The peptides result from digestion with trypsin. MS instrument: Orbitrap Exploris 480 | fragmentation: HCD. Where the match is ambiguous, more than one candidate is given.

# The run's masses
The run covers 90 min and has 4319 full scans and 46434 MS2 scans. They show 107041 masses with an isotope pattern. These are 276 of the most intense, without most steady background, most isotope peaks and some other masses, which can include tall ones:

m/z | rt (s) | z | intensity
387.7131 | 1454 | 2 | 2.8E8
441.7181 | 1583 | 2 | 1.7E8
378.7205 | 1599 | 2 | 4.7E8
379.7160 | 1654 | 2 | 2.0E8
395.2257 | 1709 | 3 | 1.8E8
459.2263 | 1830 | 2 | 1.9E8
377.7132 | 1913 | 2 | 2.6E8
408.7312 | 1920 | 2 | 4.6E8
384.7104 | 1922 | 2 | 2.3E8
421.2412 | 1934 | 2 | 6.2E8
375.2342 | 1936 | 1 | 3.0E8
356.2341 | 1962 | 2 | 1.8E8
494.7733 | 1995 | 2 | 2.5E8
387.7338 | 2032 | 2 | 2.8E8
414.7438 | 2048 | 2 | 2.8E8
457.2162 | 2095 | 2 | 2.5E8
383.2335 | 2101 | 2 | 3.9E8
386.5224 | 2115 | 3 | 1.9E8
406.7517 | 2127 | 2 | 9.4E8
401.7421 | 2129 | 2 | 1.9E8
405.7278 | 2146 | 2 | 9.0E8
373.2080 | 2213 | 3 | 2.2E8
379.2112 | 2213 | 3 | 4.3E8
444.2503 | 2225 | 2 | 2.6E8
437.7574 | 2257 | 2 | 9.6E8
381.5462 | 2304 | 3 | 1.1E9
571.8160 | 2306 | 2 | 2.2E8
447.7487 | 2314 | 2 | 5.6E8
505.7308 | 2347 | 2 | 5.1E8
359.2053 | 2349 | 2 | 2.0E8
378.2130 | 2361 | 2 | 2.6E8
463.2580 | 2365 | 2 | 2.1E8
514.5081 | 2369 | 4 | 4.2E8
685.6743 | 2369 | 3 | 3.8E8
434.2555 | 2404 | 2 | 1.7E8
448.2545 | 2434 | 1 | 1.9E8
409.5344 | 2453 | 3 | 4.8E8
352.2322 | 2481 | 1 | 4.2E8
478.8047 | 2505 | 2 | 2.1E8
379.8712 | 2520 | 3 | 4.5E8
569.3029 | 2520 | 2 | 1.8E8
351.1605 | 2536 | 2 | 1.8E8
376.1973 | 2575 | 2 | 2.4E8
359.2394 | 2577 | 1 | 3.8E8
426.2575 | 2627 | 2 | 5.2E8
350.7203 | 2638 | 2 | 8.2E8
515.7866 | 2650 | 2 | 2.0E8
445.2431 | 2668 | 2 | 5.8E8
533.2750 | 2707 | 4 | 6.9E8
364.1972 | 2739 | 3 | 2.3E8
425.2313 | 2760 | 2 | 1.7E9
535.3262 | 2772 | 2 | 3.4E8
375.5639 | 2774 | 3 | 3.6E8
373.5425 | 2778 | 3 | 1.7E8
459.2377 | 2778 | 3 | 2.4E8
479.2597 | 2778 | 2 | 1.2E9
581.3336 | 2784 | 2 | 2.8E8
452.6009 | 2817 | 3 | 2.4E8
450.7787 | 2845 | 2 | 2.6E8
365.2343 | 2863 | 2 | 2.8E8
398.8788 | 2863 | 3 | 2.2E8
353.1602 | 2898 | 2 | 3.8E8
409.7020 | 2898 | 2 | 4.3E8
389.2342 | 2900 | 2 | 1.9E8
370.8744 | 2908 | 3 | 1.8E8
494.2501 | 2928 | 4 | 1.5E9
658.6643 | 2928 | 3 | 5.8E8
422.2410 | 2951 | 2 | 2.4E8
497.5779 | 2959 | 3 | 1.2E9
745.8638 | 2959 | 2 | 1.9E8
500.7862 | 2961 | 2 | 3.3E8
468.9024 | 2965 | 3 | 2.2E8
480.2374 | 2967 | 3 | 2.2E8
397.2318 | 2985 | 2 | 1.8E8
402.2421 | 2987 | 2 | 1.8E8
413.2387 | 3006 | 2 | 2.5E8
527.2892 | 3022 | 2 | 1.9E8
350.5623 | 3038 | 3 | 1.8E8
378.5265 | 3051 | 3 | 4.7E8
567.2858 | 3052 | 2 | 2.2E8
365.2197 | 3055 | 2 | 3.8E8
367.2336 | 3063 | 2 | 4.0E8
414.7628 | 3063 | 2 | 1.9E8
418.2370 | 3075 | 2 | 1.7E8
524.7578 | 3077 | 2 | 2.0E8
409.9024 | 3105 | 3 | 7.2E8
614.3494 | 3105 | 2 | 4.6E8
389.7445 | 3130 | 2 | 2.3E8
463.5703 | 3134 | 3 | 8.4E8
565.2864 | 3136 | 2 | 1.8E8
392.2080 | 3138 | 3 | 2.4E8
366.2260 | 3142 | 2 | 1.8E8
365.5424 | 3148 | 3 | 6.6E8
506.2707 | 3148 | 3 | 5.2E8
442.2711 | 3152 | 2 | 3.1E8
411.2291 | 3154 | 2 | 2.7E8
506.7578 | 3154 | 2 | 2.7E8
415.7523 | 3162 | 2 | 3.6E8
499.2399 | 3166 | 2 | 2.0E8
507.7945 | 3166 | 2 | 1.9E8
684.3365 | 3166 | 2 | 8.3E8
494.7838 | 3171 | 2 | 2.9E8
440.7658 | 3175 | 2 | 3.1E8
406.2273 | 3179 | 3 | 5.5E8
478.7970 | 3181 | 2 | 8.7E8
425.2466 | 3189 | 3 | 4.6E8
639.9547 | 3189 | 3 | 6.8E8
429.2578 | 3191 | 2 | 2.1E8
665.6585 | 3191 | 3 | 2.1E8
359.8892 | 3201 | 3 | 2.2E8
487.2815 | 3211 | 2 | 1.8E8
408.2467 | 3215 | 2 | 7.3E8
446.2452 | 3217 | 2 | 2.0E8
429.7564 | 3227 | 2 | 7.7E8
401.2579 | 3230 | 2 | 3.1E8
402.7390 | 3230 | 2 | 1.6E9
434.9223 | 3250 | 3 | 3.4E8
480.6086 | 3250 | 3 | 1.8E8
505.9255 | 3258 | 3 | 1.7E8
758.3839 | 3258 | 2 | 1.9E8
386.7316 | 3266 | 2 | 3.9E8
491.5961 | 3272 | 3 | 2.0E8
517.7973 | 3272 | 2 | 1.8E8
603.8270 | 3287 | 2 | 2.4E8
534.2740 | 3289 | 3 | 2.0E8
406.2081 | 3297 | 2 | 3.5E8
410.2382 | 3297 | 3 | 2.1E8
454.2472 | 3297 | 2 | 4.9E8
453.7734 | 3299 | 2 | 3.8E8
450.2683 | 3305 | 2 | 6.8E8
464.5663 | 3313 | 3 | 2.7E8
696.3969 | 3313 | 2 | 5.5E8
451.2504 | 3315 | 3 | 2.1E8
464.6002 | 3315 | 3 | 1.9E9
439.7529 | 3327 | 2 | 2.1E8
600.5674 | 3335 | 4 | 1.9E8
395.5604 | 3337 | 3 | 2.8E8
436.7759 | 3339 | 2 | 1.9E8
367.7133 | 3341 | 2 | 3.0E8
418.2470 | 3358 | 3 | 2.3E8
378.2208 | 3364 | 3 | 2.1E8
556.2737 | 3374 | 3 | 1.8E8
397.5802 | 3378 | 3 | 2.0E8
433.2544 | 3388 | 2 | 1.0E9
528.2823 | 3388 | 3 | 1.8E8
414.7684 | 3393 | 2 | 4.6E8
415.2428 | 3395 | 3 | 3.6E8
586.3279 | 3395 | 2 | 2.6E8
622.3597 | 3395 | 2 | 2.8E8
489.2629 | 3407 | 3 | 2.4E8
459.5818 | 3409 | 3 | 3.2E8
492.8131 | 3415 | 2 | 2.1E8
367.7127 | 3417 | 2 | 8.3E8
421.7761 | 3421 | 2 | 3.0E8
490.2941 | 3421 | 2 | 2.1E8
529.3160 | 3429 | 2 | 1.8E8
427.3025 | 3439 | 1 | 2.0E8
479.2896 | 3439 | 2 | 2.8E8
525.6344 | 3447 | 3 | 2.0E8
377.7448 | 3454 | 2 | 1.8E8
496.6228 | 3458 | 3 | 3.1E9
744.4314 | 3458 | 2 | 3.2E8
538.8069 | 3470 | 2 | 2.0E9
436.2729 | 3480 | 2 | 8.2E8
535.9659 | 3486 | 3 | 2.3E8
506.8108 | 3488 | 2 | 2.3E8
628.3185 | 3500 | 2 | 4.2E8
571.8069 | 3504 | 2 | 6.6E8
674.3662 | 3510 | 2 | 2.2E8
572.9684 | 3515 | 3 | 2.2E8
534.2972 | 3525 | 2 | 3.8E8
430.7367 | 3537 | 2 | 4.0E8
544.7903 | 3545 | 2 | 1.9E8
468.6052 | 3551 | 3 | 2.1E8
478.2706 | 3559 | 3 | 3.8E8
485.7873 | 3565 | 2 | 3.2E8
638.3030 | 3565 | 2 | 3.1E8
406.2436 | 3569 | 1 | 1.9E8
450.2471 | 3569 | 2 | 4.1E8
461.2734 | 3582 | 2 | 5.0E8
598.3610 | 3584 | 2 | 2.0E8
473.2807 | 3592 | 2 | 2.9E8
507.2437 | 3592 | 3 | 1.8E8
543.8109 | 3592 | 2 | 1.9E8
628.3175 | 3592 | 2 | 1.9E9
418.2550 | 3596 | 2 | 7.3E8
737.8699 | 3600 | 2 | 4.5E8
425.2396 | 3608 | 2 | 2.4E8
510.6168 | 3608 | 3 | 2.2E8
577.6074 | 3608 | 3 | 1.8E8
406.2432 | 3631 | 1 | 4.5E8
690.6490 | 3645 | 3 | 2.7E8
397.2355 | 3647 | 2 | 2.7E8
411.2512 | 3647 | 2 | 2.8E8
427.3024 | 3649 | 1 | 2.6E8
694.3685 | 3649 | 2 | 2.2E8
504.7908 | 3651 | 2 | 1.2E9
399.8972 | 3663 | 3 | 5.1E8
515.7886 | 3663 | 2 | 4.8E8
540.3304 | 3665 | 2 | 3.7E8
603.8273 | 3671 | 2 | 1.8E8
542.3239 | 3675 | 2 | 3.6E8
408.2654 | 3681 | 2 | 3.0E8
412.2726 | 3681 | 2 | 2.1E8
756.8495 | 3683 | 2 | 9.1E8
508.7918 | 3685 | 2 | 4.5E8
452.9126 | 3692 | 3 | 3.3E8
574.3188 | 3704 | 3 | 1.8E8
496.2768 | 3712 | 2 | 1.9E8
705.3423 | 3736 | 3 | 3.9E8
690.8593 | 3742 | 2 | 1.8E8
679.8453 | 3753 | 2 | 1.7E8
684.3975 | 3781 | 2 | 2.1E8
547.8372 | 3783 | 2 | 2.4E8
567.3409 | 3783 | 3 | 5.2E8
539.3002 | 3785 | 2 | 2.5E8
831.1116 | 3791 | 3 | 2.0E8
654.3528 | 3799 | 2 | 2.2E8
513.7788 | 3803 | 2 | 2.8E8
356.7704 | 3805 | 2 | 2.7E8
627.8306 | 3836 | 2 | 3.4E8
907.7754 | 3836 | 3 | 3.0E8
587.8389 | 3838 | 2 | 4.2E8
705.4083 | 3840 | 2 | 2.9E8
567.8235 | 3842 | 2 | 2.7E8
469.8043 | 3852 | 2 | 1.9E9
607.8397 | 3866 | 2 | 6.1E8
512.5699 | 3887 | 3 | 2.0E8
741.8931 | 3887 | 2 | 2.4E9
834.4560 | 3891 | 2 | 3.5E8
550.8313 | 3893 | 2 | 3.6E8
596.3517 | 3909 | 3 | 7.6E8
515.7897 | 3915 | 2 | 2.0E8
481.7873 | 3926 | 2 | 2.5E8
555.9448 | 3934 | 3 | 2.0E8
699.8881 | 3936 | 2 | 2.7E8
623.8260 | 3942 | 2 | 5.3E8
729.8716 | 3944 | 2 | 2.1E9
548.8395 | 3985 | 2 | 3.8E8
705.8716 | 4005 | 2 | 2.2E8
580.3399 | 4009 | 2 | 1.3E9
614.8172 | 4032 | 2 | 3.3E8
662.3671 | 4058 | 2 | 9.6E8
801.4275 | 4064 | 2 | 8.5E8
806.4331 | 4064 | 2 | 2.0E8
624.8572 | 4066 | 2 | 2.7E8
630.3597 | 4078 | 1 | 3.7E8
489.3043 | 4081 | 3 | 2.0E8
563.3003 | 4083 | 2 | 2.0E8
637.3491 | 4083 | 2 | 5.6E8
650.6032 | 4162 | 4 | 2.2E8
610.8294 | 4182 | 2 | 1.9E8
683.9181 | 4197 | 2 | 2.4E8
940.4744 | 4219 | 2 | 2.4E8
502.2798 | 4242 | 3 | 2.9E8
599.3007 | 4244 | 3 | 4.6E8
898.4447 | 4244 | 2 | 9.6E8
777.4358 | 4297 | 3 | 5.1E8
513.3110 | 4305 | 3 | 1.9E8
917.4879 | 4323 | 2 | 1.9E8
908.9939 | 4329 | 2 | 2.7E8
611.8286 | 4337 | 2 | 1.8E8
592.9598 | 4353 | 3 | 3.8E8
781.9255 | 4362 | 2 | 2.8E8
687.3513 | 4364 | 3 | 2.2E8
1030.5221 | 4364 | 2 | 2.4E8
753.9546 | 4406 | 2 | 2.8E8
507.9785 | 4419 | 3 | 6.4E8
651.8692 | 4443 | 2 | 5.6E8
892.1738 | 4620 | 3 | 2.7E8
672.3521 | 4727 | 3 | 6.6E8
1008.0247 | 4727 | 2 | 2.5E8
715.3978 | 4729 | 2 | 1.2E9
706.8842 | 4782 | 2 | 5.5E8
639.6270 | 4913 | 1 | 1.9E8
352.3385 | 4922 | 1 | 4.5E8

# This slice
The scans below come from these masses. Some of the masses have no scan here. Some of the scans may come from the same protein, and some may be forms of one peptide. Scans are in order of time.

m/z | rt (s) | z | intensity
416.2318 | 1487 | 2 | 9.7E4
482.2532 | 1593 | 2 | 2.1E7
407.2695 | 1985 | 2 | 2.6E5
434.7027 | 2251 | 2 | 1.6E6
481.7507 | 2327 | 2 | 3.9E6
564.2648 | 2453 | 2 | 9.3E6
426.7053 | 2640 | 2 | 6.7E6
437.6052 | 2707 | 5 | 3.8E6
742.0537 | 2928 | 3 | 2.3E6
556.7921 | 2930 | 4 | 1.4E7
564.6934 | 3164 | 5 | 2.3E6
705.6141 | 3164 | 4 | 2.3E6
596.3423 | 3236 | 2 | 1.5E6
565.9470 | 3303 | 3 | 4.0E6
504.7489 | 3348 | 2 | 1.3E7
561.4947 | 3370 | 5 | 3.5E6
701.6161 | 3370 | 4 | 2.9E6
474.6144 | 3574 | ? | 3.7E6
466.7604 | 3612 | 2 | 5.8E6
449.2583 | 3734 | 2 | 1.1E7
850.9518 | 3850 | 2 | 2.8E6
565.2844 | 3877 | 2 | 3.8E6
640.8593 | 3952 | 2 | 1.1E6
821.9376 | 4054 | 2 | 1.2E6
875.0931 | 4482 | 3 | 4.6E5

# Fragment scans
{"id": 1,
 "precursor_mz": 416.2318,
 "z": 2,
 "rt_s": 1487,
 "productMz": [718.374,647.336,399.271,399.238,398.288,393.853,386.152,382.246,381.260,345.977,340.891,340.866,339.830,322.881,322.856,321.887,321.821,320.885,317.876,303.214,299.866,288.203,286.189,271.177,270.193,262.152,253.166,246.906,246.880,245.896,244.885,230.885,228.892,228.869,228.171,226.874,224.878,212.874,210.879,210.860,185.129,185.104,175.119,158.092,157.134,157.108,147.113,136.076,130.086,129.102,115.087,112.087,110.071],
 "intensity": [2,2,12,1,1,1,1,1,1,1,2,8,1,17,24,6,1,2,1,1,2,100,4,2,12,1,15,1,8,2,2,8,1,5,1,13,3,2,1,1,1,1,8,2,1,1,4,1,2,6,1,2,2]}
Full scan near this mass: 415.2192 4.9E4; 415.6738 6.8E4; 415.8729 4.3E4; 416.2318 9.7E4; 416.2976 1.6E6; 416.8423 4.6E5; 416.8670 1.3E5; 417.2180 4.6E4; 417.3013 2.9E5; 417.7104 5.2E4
Top candidate: LAEAGDKK [90%]
Peak annotations: y1-H2O at 129.10, y1-NH3 at 130.09, y1 at 147.11, a2 at 157.13, b2 at 185.13, y6 at 647.34, y7 at 718.37

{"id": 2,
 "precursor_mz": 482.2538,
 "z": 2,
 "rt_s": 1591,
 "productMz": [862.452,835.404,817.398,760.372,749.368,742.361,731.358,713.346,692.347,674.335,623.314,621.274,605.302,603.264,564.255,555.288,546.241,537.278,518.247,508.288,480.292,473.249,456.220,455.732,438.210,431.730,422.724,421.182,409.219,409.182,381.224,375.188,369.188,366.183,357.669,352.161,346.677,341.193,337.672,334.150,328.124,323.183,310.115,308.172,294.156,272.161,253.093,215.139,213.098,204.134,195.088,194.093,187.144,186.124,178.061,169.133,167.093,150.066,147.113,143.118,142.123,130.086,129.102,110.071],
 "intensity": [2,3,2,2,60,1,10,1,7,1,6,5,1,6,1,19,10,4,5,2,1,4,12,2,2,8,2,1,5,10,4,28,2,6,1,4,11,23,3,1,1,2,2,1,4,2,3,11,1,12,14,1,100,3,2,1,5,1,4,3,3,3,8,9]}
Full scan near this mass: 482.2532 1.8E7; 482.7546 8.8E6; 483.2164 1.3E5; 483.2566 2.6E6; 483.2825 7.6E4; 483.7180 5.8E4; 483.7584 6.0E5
Top candidate: not identified

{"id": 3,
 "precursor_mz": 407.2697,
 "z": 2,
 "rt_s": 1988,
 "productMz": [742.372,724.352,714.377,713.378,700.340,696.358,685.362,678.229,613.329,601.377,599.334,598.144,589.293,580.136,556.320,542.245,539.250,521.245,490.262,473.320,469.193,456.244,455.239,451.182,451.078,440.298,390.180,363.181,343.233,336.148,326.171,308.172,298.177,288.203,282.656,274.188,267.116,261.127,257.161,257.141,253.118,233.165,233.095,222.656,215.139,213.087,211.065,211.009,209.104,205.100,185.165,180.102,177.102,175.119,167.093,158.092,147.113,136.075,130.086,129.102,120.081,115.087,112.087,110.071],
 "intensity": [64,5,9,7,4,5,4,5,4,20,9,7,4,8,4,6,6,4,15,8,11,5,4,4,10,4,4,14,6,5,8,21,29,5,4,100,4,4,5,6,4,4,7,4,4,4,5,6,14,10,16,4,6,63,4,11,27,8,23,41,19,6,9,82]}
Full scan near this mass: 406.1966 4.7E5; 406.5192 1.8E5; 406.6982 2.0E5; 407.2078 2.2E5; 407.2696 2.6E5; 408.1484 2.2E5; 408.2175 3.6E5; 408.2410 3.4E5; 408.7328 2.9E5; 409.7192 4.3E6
Top candidate: VIQGIRK [55%]
Peak annotations: imm(R-NH3) at 112.09, y1-H2O at 129.10, y1-NH3 at 130.09, y1 at 147.11, a2 at 185.17, y4 at 473.32, y5 at 601.38

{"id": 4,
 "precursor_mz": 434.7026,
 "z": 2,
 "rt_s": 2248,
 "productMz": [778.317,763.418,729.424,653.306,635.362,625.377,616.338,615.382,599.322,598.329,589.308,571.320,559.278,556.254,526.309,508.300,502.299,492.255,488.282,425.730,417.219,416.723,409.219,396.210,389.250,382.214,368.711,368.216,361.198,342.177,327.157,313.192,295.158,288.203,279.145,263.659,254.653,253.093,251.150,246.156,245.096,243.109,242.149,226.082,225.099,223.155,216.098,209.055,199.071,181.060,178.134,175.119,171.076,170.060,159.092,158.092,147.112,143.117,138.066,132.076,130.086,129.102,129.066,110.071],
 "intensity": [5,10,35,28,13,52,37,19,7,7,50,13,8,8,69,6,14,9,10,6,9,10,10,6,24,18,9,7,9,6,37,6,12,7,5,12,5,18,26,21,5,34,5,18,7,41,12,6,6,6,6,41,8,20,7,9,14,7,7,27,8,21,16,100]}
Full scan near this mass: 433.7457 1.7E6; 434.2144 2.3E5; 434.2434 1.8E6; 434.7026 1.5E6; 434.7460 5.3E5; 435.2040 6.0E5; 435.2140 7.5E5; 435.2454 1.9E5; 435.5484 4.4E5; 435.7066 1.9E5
Top candidate: TNPM[+15.9949]FSR [90%]
Peak annotations: y1-NH3 at 158.09, y1 at 175.12, b2-NH3 at 199.07, b2 at 216.10, y5-CH4SO²⁺ at 295.16, y5²⁺ at 327.16, y3 at 409.22, y4-CH4SO at 492.26, y4 at 556.25, y5-CH4SO at 589.31, y5 at 653.31

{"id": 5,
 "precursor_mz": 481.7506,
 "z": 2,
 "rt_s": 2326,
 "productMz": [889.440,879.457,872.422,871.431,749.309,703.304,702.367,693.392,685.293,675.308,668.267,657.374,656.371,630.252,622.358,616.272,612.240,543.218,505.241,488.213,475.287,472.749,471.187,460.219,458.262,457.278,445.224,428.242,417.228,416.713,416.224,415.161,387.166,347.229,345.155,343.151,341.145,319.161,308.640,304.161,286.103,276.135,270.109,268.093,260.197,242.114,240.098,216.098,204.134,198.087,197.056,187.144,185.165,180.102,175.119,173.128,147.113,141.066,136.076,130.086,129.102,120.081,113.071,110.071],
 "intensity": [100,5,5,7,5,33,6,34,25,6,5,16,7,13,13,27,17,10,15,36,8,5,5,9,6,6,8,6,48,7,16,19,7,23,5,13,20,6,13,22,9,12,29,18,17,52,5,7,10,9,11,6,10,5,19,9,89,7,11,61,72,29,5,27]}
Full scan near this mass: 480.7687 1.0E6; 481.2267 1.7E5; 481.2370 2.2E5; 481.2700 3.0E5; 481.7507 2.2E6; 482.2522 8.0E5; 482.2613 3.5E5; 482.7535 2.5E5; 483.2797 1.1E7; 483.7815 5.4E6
Top candidate: ENPFQSLK [90%]; EPNFQSLK [10%]
Peak annotations, assuming the first: imm(F) at 120.08, y1-H2O at 129.10, y1-NH3 at 130.09, y1 at 147.11, a2 at 216.10, y2 at 260.20, b3 at 341.15, y3 at 347.23, y7²⁺ at 417.23, y4-H2O at 457.28, y4-NH3 at 458.26, a4 at 460.22, b4-NH3 at 471.19, precursor-H2O²⁺ at 472.75, y4 at 475.29, b4 at 488.21, b5 at 616.27, y5 at 622.36, a6 at 675.31, b6-H2O at 685.29, b6 at 703.30

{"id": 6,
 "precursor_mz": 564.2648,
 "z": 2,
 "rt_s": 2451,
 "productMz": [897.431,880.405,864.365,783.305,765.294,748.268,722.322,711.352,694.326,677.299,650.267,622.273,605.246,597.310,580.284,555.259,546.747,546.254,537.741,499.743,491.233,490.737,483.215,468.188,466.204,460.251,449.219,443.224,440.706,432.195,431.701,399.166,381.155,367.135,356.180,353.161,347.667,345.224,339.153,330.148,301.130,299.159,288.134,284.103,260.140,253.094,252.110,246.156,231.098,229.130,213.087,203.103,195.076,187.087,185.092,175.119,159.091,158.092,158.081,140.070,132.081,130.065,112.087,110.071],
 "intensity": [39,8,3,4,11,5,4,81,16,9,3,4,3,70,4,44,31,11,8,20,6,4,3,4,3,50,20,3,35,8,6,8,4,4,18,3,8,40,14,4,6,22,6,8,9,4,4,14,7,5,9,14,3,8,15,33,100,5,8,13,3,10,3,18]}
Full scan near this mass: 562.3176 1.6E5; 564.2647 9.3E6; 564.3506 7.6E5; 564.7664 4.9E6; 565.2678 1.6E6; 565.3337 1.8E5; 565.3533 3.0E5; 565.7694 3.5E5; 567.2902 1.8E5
Top candidate: ETWNHDVAR [99%]
Peak annotations: imm(H) at 110.07, imm(R-NH3) at 112.09, y1-NH3 at 158.09, imm(W) at 159.09, y1 at 175.12, a2 at 203.10, b2-H2O at 213.09, y2-NH3 at 229.13, b2 at 231.10, y2 at 246.16, internal-NH at 252.11, internal-HD at 253.09, internal-TW-CO at 260.14, internal-TW at 288.13, y5²⁺ at 299.16, internal-WN at 301.13, y3 at 345.22, y6-NH3²⁺ at 347.67, y6²⁺ at 356.18, internal-NHD at 367.14, b3-H2O at 399.17, y7-NH3²⁺ at 440.71, y4-NH3 at 443.22, y7²⁺ at 449.22, y4 at 460.25, internal-NHDV at 466.20, y8-H2O²⁺ at 490.74, y8-NH3²⁺ at 491.23, y8²⁺ at 499.74, precursor-H2O²⁺ at 555.26, y5-NH3 at 580.28, y5 at 597.31, b5-H2O at 650.27, y6-NH3 at 694.33, y6 at 711.35, b6-H2O at 765.29, b6 at 783.31, b7-H2O at 864.37, y7-NH3 at 880.41, y7 at 897.43

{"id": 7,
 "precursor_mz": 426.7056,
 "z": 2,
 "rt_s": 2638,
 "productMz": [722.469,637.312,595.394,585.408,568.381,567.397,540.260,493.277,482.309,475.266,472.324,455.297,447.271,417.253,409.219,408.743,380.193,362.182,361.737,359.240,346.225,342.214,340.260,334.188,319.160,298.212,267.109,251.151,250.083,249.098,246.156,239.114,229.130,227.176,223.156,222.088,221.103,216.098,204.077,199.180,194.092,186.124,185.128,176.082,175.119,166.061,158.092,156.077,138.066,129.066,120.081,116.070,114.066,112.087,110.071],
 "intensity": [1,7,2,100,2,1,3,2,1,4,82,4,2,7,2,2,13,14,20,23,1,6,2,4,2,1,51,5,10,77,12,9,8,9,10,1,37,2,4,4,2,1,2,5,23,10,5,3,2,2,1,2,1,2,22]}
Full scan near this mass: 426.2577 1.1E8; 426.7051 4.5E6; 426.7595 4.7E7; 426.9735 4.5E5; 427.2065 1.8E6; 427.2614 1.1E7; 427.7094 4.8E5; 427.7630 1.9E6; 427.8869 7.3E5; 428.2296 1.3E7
Against scan 4, this peptide measures about 15.99 Da lighter. The peaks in common include that scan's b2, y1 and y3. Moved by the same mass, divided by the ion's charge: that scan's y4 to 540.26, y5 to 637.31, y5²⁺ to 319.16.
Top candidate: TNPMFSR [85%]
Peak annotations: imm(R-NH3) at 112.09, imm(F) at 120.08, y1-NH3 at 158.09, y1 at 175.12, b2 at 216.10, y5²⁺ at 319.16, y3 at 409.22, y4 at 540.26, y5 at 637.31
Further peaks fit a co-eluting peptide: EHILLAR, charge 2, m/z 426.26; its peaks: y2 at 246.16, b2 at 267.11, y3 at 359.24, b3 at 380.19, y4 at 472.32, b4 at 493.28, y5 at 585.41, y6 at 722.47

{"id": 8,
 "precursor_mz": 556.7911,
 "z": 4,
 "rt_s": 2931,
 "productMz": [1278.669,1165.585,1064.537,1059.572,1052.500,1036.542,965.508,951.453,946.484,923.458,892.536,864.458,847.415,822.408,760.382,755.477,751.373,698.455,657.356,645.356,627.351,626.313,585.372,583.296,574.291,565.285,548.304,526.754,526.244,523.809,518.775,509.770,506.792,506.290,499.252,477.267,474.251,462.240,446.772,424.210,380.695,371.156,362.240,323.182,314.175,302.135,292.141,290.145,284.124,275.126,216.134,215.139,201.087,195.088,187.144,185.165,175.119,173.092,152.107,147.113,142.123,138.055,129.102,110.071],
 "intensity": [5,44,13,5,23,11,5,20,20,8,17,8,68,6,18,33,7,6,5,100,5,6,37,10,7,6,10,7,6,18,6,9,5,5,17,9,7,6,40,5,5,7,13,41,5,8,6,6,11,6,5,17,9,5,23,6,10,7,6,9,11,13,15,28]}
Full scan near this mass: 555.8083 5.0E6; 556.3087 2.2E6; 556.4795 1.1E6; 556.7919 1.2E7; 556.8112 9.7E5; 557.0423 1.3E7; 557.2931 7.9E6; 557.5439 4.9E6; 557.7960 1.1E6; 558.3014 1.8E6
Top candidate: LTTSHPQVTAELVSDPADSKK [99%]
Peak annotations: imm(H) at 110.07, y1-H2O at 129.10, y1 at 147.11, internal-TA at 173.09, a2 at 187.14, internal-AE at 201.09, b2 at 215.14, internal-SK at 216.13, internal-DPA at 284.12, internal-TAE at 302.14, y6-H2O²⁺ at 314.18, y6²⁺ at 323.18, y3 at 362.24, internal-SDPA at 371.16, y7²⁺ at 380.70, y8²⁺ at 424.21, b9-H2O²⁺ at 474.25, y4 at 477.27, internal-PADSK at 499.25, b10-H2O²⁺ at 509.77, b10²⁺ at 518.78, y5 at 548.30, b11-H2O²⁺ at 574.29, b11²⁺ at 583.30, internal-PQVTAE at 626.31, y6-H2O at 627.35, y6 at 645.36, y7 at 760.38, y8 at 847.42, b8 at 864.46, y9 at 946.48, b9 at 965.51, b10 at 1036.54, y10 at 1059.57, b11 at 1165.59, b12 at 1278.67
Further peaks fit a co-eluting peptide: AM[+15.9949]HGLPVTIR, charge 2, m/z 555.81; its peaks: y1 at 175.12, b5 at 526.24, y5 at 585.37, y6 at 698.46, y7 at 755.48, y8 at 892.54

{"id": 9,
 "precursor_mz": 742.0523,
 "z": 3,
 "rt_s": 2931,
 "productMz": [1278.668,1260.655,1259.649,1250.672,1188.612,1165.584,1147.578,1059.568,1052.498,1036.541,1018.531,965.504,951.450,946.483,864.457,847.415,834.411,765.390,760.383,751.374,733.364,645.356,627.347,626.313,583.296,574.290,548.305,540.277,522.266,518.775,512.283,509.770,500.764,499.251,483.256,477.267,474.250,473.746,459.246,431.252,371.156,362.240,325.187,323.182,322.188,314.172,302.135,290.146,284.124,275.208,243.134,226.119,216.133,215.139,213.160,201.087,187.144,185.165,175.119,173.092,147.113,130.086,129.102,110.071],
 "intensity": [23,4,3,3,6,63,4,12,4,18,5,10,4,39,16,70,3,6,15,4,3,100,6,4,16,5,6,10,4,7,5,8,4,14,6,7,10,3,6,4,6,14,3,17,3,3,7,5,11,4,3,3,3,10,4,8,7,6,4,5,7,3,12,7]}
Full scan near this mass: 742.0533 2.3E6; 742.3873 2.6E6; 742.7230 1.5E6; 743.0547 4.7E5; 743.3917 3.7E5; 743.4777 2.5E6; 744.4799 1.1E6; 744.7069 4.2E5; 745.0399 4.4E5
The same neutral mass as scan 8, in a different charge state and at about the same time. Shared peaks include scan 8's y4, y5, y6, y6²⁺, y7, y8, y9 and y10.
Top candidate: LTTSHPQVTAELVSDPADSKK [99%]
Peak annotations: imm(H) at 110.07, y1-H2O at 129.10, y1-NH3 at 130.09, y1 at 147.11, internal-TA at 173.09, internal-LV-CO at 185.17, a2 at 187.14, internal-AE at 201.09, internal-LV at 213.16, b2 at 215.14, internal-SK at 216.13, internal-PQ at 226.12, internal-EL at 243.13, y2 at 275.21, internal-DPA at 284.12, internal-TAE at 302.14, internal-AEL at 314.17, y6²⁺ at 323.18, internal-PQV at 325.19, y3 at 362.24, internal-SDPA at 371.16, y9²⁺ at 473.75, b9-H2O²⁺ at 474.25, y4 at 477.27, b9²⁺ at 483.26, internal-PADSK at 499.25, b10-H2O²⁺ at 509.77, a5 at 512.28, b10²⁺ at 518.78, b5-H2O at 522.27, b5 at 540.28, y5 at 548.31, b11-H2O²⁺ at 574.29, b11²⁺ at 583.30, internal-PQVTAE at 626.31, y6-H2O at 627.35, y6 at 645.36, y7 at 760.38, b7 at 765.39, y8 at 847.42, b8 at 864.46, y9 at 946.48, b9 at 965.50, b10-H2O at 1018.53, b10 at 1036.54, y10 at 1059.57, b11-H2O at 1147.58, b11 at 1165.58, y11 at 1188.61, a12 at 1250.67, y12 at 1259.65, b12-H2O at 1260.66, b12 at 1278.67

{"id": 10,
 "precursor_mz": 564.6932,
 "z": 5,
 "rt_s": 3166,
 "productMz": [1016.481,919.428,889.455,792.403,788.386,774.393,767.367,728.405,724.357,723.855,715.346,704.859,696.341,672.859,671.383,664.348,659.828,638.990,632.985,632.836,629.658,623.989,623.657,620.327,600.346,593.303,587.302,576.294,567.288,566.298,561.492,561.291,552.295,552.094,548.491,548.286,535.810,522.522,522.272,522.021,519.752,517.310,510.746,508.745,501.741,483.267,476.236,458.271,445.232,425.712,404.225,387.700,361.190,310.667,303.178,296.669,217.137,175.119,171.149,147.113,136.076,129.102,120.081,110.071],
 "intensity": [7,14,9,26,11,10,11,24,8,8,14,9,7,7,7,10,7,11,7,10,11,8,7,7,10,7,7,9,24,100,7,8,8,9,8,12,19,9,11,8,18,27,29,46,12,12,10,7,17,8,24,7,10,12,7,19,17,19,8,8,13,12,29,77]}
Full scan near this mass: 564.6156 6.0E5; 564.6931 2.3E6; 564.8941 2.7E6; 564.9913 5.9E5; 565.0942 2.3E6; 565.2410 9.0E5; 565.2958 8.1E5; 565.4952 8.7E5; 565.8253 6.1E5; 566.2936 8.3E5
Top candidate: GRPATHTETSILFHTQHLGAM[+15.9949]LTQR [99%]
Peak annotations: imm(H) at 110.07, imm(F) at 120.08, y1 at 175.12, y2 at 303.18, b6²⁺ at 310.67, b7²⁺ at 361.19, y7-H2O²⁺ at 387.70, y3 at 404.23, b8²⁺ at 425.71, b9²⁺ at 476.24, b5 at 483.27, b10-H2O²⁺ at 510.75, y4 at 517.31, b10²⁺ at 519.75, precursor-NH3⁵⁺ at 561.29, precursor-NH3⁵⁺ isotope at 561.49, b11-H2O²⁺ at 567.29, b11²⁺ at 576.29, b16³⁺ at 593.30, y5-CH4SO at 600.35, b6 at 620.33, b12²⁺ at 632.84, b17³⁺ at 638.99, y5 at 664.35, y6-CH4SO at 671.38, y12-CH4SO²⁺ at 672.86, y12-NH3²⁺ at 696.34, y12²⁺ at 704.86, y7-CH4SO at 728.41, y7-H2O at 774.39, y7 at 792.40, b16²⁺ at 889.46

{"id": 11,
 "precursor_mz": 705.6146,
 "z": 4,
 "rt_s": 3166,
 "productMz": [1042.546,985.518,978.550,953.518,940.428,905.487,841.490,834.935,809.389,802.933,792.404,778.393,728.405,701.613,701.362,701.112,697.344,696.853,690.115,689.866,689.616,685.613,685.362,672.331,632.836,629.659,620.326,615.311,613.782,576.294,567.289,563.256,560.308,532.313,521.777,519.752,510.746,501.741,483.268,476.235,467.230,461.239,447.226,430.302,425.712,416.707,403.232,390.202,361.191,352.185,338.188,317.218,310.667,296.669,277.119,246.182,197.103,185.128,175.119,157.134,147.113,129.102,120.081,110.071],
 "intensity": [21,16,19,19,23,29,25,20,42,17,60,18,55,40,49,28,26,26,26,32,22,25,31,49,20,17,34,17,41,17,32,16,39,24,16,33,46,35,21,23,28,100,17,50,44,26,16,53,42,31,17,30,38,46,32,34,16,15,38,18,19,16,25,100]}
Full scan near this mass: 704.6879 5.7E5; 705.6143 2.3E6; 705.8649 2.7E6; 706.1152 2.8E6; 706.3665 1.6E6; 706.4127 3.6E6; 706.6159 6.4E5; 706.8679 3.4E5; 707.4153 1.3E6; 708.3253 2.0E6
The same neutral mass as scan 10, in a different charge state and at about the same time. The peaks in common include scan 10's b7²⁺, b8²⁺, b9²⁺, b10²⁺, b11²⁺, b12²⁺, y1 and y7.
Top candidate: GRPATHTETSILFHTQHLGAM[+15.9949]LTQR [99%]
Peak annotations: imm(H) at 110.07, imm(F) at 120.08, y1 at 175.12, b2-NH3 at 197.10, b6²⁺ at 310.67, b7-H2O²⁺ at 352.19, b7²⁺ at 361.19, b8-H2O²⁺ at 416.71, b8²⁺ at 425.71, b9-H2O²⁺ at 467.23, b9²⁺ at 476.24, b5 at 483.27, b10-H2O²⁺ at 510.75, b10²⁺ at 519.75, y9²⁺ at 521.78, b11-H2O²⁺ at 567.29, b11²⁺ at 576.29, b6 at 620.33, b12²⁺ at 632.84, precursor-CH4SO⁴⁺ at 689.62, precursor-CH4SO⁴⁺ isotope at 689.87, precursor-CH4SO⁴⁺ 2nd isotope at 690.12, precursor-H2O⁴⁺ at 701.11, precursor-NH3⁴⁺ at 701.36, precursor-NH3⁴⁺ isotope at 701.61, y7-CH4SO at 728.41, y13²⁺ at 778.39, y7 at 792.40, y14-CH4SO²⁺ at 802.93, y14²⁺ at 834.94, y8-CH4SO at 841.49, y8 at 905.49, y17-CH4SO²⁺ at 953.52, y9-CH4SO at 978.55, y17²⁺ at 985.52, y9 at 1042.55

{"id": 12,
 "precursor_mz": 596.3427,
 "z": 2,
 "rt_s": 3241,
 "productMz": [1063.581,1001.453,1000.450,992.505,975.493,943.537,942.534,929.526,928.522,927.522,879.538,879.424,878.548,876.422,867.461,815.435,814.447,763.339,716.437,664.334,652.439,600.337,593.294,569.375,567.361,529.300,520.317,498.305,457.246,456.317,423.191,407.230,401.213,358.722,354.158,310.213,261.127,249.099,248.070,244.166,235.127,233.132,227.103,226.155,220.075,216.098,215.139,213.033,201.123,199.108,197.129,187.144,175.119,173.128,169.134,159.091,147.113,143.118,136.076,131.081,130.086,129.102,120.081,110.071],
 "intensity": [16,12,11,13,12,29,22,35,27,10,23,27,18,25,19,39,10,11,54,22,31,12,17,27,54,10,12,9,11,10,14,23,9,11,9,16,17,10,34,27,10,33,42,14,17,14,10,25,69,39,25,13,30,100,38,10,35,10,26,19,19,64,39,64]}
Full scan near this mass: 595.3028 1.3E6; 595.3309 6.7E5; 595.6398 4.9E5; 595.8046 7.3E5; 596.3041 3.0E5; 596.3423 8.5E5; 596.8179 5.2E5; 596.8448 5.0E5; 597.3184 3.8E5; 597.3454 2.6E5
Top candidate: KPVFVVDYPK [90%]
Peak annotations: imm(F) at 120.08, y1-H2O at 129.10, y1-NH3 at 130.09, imm(Y) at 136.08, y1 at 147.11, b2 at 226.16, y2 at 244.17, y3 at 407.23, y7 at 867.46, y9 at 1063.58
Further peaks fit a co-eluting peptide: SLLSQAGIM[+15.9949]EK, charge 2, m/z 596.82; its peaks: b2 at 201.12, y3 at 423.19, b5 at 529.30, y5 at 593.29, b6 at 600.34, y6 at 664.33, y8 at 879.42, y9 at 992.51

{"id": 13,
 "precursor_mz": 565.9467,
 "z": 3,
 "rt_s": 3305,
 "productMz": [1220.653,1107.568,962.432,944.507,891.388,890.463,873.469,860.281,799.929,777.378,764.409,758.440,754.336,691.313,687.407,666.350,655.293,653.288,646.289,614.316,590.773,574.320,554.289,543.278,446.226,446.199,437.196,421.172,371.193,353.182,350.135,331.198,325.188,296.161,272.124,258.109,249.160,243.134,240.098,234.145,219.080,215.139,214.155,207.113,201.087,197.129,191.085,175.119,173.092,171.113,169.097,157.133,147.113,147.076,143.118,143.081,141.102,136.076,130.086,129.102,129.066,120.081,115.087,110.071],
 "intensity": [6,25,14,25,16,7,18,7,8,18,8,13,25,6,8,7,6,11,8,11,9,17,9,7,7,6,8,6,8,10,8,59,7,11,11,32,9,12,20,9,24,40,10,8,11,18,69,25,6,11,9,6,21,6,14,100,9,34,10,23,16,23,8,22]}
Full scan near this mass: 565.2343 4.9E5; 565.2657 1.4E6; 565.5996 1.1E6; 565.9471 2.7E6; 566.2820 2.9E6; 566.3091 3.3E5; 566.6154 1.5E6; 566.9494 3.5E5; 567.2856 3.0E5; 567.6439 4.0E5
Top candidate: SMEQIYADAIKDPSK [99%]
Peak annotations: y1-H2O at 129.10, y1-NH3 at 130.09, imm(Y) at 136.08, y1 at 147.11, a2 at 191.09, b2 at 219.08, y2 at 234.15, internal-ADA at 258.11, y3 at 331.20, internal-YAD at 350.14, internal-EQI-H2O at 353.18, internal-EQI at 371.19, internal-YADA at 421.17, y4 at 446.23, y10²⁺ at 554.29, y5 at 574.32, y12-NH3²⁺ at 666.35, y6 at 687.41, y7 at 758.44, y8 at 873.47, y9 at 944.51, y10 at 1107.57, y11 at 1220.65

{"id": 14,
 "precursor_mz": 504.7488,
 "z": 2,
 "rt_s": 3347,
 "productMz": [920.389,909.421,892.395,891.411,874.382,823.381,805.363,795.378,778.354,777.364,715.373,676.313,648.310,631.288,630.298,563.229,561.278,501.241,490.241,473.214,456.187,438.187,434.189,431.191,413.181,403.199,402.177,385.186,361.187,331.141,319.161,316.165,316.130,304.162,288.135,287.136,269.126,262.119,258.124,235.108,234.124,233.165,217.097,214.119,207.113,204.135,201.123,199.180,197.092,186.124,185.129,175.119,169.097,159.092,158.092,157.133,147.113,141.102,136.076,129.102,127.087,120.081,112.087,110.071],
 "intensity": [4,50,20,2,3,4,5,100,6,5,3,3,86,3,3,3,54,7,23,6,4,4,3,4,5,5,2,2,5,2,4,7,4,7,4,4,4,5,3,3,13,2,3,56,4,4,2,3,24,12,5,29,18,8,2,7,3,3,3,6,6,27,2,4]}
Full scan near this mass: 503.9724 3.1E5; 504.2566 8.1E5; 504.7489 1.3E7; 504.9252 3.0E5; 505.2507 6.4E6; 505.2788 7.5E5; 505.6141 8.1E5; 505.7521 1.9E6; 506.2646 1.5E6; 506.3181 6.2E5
Top candidate: VNFSAWER [99%]
Peak annotations: imm(R-NH3) at 112.09, imm(F) at 120.08, y1-NH3 at 158.09, imm(W) at 159.09, y1 at 175.12, a2 at 186.12, b2-NH3 at 197.09, internal-FS-CO at 207.11, b2 at 214.12, internal-FS-H2O at 217.10, internal-NF-CO at 234.12, internal-FS at 235.11, internal-AW at 258.12, internal-NF at 262.12, y2-NH3 at 287.14, internal-WE-CO at 288.14, y2 at 304.16, internal-WE at 316.13, b3 at 361.19, b4-NH3 at 431.19, y3-NH3 at 473.21, y3 at 490.24, b5-H2O at 501.24, y4 at 561.28, y5-H2O at 630.30, y5-NH3 at 631.29, y5 at 648.31, y6-H2O at 777.36, y6-NH3 at 778.35, y6 at 795.38, y7-H2O at 891.41, y7-NH3 at 892.40, y7 at 909.42

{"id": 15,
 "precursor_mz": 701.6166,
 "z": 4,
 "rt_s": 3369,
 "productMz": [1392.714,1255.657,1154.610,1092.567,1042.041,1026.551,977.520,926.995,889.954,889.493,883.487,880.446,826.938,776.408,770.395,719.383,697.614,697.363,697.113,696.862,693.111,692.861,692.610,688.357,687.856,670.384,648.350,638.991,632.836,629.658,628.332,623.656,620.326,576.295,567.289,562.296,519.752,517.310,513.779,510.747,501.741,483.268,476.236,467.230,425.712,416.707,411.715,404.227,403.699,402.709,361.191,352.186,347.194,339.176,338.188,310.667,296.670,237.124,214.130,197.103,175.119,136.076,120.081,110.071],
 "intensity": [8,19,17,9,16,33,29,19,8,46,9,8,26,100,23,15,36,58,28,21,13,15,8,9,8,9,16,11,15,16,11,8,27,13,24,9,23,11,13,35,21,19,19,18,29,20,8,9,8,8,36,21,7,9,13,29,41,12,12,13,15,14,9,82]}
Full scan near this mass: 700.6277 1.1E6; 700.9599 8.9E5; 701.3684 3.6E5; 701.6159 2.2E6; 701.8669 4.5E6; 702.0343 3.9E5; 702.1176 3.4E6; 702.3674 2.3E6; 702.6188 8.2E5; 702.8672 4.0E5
Against scan 11, the neutral mass is about 15.99 Da lighter. Recurring here: that scan's b6²⁺, b7²⁺, b8²⁺, b9²⁺, b10²⁺, b11²⁺, b12²⁺ and y1. Moved by the same mass, divided by the ion's charge: that scan's y7 to 776.41, y8 to 889.49, y9 to 1026.55, y9²⁺ to 513.78, y13²⁺ to 770.40.
Top candidate: GRPATHTETSILFHTQHLGAMLTQR [99%]
Peak annotations: imm(H) at 110.07, imm(F) at 120.08, y1 at 175.12, b2-NH3 at 197.10, b2 at 214.13, b6²⁺ at 310.67, b7-H2O²⁺ at 352.19, b7²⁺ at 361.19, y3 at 404.23, b8-H2O²⁺ at 416.71, b8²⁺ at 425.71, b9-H2O²⁺ at 467.23, b9²⁺ at 476.24, b5 at 483.27, b10-H2O²⁺ at 510.75, y9²⁺ at 513.78, y4 at 517.31, b10²⁺ at 519.75, b11-H2O²⁺ at 567.29, b11²⁺ at 576.30, b6 at 620.33, y11²⁺ at 628.33, b12²⁺ at 632.84, b17³⁺ at 638.99, y5 at 648.35, y12-H2O²⁺ at 687.86, y12-H2O²⁺ isotope at 688.36, y12²⁺ at 696.86, precursor-H2O⁴⁺ at 697.11, precursor-NH3⁴⁺ at 697.36, precursor-NH3⁴⁺ isotope at 697.61, y6 at 719.38, y13²⁺ at 770.40, y7 at 776.41, y14²⁺ at 826.94, b16-H2O²⁺ at 880.45, y15²⁺ at 883.49, y8 at 889.49, y16²⁺ at 927.00, y17²⁺ at 977.52, y9 at 1026.55, y18²⁺ at 1042.04, y19²⁺ at 1092.57, y10 at 1154.61, y11 at 1255.66, y12 at 1392.71

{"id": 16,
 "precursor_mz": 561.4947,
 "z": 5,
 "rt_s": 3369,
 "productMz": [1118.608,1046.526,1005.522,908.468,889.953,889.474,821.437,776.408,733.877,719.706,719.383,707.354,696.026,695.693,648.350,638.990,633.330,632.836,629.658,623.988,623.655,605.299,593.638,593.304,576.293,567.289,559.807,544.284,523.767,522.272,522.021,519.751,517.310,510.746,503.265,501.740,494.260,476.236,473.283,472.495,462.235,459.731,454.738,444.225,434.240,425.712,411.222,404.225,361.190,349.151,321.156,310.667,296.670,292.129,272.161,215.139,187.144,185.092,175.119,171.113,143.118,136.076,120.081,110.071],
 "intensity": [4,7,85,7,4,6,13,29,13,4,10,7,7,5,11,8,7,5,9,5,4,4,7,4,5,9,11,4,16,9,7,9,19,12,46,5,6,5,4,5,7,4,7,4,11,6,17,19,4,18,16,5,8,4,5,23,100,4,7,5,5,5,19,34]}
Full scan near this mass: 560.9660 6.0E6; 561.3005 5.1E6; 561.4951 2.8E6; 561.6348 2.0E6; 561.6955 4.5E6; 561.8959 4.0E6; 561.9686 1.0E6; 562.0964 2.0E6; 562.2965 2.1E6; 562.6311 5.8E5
Same neutral mass as scan 15, in a different charge state and at about the same time. Recurring here: that scan's b12²⁺, b17³⁺, y1, y3, y4, y5, y6 and y7.
Top candidate: GRPATHTETSILFHTQHLGAMLTQR [99%]
Peak annotations: imm(H) at 110.07, imm(F) at 120.08, internal-LG-CO at 143.12, internal-LG at 171.11, y1 at 175.12, internal-LT-CO at 187.14, internal-LT at 215.14, b6²⁺ at 310.67, b7²⁺ at 361.19, y3 at 404.23, b8²⁺ at 425.71, b9²⁺ at 476.24, b10-H2O²⁺ at 510.75, y4 at 517.31, b10²⁺ at 519.75, b11-H2O²⁺ at 567.29, b11²⁺ at 576.29, b16³⁺ at 593.30, b16³⁺ isotope at 593.64, b12²⁺ at 632.84, b17³⁺ at 638.99, y5 at 648.35, b19³⁺ at 695.69, b19³⁺ isotope at 696.03, y6 at 719.38, y7 at 776.41, b18-H2O²⁺ at 1005.52

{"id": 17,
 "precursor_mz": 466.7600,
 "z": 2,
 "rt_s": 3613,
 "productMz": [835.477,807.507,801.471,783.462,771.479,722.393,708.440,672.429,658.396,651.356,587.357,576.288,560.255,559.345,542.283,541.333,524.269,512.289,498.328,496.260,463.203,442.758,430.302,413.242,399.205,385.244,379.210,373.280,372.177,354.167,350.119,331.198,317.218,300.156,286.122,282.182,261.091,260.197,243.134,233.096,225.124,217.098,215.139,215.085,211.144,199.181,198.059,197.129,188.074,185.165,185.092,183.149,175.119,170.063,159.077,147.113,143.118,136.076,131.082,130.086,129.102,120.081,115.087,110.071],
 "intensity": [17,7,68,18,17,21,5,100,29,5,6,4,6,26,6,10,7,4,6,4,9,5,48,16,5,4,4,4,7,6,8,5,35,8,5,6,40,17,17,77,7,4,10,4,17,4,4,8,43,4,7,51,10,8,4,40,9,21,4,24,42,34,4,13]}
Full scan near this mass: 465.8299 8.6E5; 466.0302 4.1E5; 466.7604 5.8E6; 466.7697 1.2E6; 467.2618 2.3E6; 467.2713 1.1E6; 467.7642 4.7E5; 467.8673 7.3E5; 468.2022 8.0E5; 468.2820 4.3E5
Top candidate: MELELGLK [99%]
Peak annotations: y1-H2O at 129.10, y1-NH3 at 130.09, y1 at 147.11, internal-EL-CO at 215.14, internal-EL-H2O at 225.12, a2 at 233.10, internal-EL at 243.13, y2 at 260.20, b2 at 261.09, internal-ELG at 300.16, y3 at 317.22, internal-ELE-H2O at 354.17, internal-ELE at 372.18, internal-LELG at 413.24, y4 at 430.30, y5-H2O at 541.33, y5 at 559.35, y6 at 672.43, y7-H2O at 783.46, y7 at 801.47

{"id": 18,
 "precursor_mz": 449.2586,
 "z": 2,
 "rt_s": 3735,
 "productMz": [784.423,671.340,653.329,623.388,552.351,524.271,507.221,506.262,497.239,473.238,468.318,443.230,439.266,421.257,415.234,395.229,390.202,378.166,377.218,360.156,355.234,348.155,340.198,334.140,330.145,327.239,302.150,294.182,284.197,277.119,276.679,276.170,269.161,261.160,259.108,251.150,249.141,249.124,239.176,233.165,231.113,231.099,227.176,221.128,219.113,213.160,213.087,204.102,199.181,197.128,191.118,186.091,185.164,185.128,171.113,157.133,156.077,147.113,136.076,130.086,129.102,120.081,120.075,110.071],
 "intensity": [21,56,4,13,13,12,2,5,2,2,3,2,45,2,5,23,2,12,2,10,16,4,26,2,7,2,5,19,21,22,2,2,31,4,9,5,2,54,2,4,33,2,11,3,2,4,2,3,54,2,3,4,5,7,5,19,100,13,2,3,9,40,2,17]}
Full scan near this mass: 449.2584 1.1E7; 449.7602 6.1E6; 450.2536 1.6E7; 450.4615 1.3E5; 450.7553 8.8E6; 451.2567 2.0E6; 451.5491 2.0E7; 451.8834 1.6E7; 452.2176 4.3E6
Top candidate: LLFETFK [99%]
Peak annotations: imm(F) at 120.08, y1-H2O at 129.10, y1-NH3 at 130.09, y1 at 147.11, a2 at 199.18, b2 at 227.18, y2-H2O at 276.17, y2 at 294.18, internal-FET-H2O at 360.16, y3-H2O at 377.22, internal-FET at 378.17, internal-LFE at 390.20, y3 at 395.23, y4-H2O at 506.26, y4 at 524.27, y5-H2O at 653.33, y5 at 671.34, y6 at 784.42

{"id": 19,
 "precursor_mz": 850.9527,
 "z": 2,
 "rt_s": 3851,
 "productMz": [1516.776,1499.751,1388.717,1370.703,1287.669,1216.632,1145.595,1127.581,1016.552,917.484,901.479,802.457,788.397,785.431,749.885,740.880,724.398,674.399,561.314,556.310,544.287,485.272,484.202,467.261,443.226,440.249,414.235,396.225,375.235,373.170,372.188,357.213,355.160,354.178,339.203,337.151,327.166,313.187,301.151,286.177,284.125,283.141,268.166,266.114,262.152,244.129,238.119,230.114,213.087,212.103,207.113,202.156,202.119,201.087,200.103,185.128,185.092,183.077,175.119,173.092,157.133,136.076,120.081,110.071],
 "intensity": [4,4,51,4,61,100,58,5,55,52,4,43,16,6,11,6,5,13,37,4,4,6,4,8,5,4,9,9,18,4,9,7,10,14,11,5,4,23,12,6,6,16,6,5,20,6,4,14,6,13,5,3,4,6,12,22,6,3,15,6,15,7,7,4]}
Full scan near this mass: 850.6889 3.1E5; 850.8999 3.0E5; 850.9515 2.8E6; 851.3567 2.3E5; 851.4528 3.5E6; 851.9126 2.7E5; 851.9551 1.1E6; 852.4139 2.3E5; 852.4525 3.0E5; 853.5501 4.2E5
Top candidate: IAQTAAEVDQIWLSR [99%]
Peak annotations: a2 at 157.13, internal-TA at 173.09, y1 at 175.12, internal-AE-H2O at 183.08, b2 at 185.13, internal-AQ at 200.10, internal-AE at 201.09, internal-QT-CO at 202.12, internal-QT-H2O at 212.10, internal-QT at 230.11, internal-TAA at 244.13, y2 at 262.15, internal-AQT-H2O at 283.14, internal-AQT at 301.15, b3 at 313.19, internal-AQTA at 372.19, internal-TAAE at 373.17, y3 at 375.24, b4-H2O at 396.23, b4 at 414.24, b5-H2O at 467.26, b5 at 485.27, y4-NH3 at 544.29, b6 at 556.31, y4 at 561.31, y5 at 674.40, y13-H2O²⁺ at 749.89, y6-NH3 at 785.43, y6 at 802.46, y7 at 917.48, y8 at 1016.55, y9-H2O at 1127.58, y9 at 1145.60, y10 at 1216.63, y11 at 1287.67, y12-H2O at 1370.70, y12 at 1388.72, y13-NH3 at 1499.75, y13 at 1516.78

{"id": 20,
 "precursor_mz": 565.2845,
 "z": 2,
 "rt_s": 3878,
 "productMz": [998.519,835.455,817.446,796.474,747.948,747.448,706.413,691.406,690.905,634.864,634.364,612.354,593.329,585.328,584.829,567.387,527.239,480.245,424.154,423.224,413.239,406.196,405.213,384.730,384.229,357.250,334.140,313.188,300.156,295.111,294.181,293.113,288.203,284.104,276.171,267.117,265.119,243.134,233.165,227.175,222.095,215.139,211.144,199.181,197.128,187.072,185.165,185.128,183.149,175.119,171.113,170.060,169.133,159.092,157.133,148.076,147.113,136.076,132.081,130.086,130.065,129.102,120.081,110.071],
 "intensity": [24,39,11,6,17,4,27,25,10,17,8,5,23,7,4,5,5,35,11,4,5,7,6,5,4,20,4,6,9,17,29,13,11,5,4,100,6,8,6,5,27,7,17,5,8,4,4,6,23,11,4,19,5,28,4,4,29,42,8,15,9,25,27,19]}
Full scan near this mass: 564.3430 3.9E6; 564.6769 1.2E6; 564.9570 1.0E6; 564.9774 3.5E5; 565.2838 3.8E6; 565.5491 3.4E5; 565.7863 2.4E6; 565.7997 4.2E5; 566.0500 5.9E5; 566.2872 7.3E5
Top candidate: MYELLGEFK [99%]
Peak annotations: imm(F) at 120.08, y1-H2O at 129.10, y1-NH3 at 130.09, imm(Y) at 136.08, y1 at 147.11, internal-LG at 171.11, internal-GE at 187.07, internal-LL-CO at 199.18, internal-EL-CO at 215.14, internal-LL at 227.18, internal-EL at 243.13, internal-YE-CO at 265.12, a2 at 267.12, y2-H2O at 276.17, internal-YE at 293.11, y2 at 294.18, b2 at 295.11, internal-LGE at 300.16, internal-GEF at 334.14, y3-H2O at 405.21, y3-NH3 at 406.20, internal-ELLG at 413.24, y3 at 423.22, b3 at 424.15, y4 at 480.25, y5 at 593.33, y6 at 706.41, y7-H2O at 817.45, y7 at 835.46, y8 at 998.52

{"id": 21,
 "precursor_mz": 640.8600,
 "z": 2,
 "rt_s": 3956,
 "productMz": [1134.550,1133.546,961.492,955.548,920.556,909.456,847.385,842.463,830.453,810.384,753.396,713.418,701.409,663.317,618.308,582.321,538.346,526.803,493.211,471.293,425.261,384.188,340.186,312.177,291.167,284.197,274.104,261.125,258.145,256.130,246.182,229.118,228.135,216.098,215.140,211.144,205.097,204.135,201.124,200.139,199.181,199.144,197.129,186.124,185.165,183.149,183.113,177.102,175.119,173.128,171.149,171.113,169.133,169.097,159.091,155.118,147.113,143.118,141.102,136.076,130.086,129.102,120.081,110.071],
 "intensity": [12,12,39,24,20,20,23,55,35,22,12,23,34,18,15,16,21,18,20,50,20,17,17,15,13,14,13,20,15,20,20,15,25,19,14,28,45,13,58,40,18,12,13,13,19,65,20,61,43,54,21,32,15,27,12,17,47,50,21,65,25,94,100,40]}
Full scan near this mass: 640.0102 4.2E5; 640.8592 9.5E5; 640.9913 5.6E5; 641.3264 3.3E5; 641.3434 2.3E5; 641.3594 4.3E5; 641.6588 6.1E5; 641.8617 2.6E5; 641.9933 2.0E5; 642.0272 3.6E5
Top candidate: DLPIELEPNLK [99%]
Peak annotations: y1-H2O at 129.10, y1-NH3 at 130.09, y1 at 147.11, a2 at 201.12, b2 at 229.12, y4 at 471.29, y9²⁺ at 526.80, y5-H2O at 582.32, y6 at 713.42, y7 at 842.46, y8 at 955.55

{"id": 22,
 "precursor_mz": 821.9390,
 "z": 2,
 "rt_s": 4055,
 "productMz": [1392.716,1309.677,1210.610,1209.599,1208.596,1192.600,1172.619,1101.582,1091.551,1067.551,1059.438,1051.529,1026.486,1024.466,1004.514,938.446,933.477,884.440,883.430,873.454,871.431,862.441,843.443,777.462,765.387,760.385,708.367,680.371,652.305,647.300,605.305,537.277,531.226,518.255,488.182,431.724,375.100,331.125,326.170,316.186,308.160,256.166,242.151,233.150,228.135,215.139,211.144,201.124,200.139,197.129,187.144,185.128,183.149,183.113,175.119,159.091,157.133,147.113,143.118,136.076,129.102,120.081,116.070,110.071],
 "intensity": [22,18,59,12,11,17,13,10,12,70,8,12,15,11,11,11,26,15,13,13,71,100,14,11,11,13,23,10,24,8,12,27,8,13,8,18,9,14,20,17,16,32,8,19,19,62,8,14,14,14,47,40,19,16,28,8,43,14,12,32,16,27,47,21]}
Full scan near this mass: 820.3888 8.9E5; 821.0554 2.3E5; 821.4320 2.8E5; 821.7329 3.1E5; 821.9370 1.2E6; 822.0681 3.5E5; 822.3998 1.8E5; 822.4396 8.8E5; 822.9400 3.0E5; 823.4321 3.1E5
Top candidate: ATQGLADLILEGGEAGK [90%]
Peak annotations: y1-H2O at 129.10, y1 at 147.11, y6 at 518.26, y7 at 647.30, y8 at 760.39, y11 at 1101.58, y12 at 1172.62

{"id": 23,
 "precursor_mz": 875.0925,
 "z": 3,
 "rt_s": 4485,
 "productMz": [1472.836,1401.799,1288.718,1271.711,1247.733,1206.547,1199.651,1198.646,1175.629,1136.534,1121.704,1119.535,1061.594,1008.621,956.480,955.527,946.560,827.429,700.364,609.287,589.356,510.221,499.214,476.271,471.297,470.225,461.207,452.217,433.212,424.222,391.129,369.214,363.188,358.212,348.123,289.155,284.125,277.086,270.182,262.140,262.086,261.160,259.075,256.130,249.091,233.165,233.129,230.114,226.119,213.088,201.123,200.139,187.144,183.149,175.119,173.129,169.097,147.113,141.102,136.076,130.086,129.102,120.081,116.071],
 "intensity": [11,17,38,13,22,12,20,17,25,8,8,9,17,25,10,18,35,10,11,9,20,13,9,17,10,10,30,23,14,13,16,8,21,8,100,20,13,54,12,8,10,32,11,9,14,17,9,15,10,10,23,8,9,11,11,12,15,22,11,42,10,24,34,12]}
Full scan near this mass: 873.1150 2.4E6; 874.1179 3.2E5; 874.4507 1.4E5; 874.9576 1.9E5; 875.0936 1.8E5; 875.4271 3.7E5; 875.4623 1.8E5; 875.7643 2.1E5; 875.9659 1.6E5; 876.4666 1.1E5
Top candidate: LFYVDPQSGEPALSYEDISFFAK [90%]
Peak annotations: imm(F) at 120.08, y1-H2O at 129.10, y1-NH3 at 130.09, imm(Y) at 136.08, y1 at 147.11, y2-H2O at 200.14, y2-NH3 at 201.12, a2 at 233.17, b2 at 261.16, internal-GEP at 284.13, internal-PALS at 369.21, b3 at 424.22, y8-NH3²⁺ at 470.23, internal-PQSGE at 499.21, y7 at 827.43, y8 at 956.48, y9 at 1119.54, b10 at 1136.53

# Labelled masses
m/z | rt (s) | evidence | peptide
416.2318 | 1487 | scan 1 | LAEAGDKK
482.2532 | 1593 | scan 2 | unknown
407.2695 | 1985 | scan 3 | VIQGIRK (uncertain)
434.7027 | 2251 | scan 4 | TNPM[+15.9949]FSR
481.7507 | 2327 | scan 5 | ENPFQSLK
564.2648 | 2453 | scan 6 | ETWNHDVAR
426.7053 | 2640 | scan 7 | TNPMFSR
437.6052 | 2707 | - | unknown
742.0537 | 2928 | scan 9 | LTTSHPQVTAELVSDPADSKK
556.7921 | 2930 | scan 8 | LTTSHPQVTAELVSDPADSKK
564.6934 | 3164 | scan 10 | GRPATHTETSILFHTQHLGAM[+15.9949]LTQR
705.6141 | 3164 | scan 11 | GRPATHTETSILFHTQHLGAM[+15.9949]LTQR
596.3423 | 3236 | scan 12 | KPVFVVDYPK
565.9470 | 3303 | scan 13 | SMEQIYADAIKDPSK
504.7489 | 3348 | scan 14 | VNFSAWER
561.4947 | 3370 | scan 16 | GRPATHTETSILFHTQHLGAMLTQR
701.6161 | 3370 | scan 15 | GRPATHTETSILFHTQHLGAMLTQR
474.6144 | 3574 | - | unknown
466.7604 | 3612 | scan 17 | MELELGLK
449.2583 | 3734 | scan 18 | LLFETFK
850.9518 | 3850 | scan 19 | IAQTAAEVDQIWLSR
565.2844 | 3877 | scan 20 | MYELLGEFK
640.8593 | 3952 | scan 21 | DLPIELEPNLK
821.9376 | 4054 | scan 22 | ATQGLADLILEGGEAGK
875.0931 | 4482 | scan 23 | LFYVDPQSGEPALSYEDISFFAK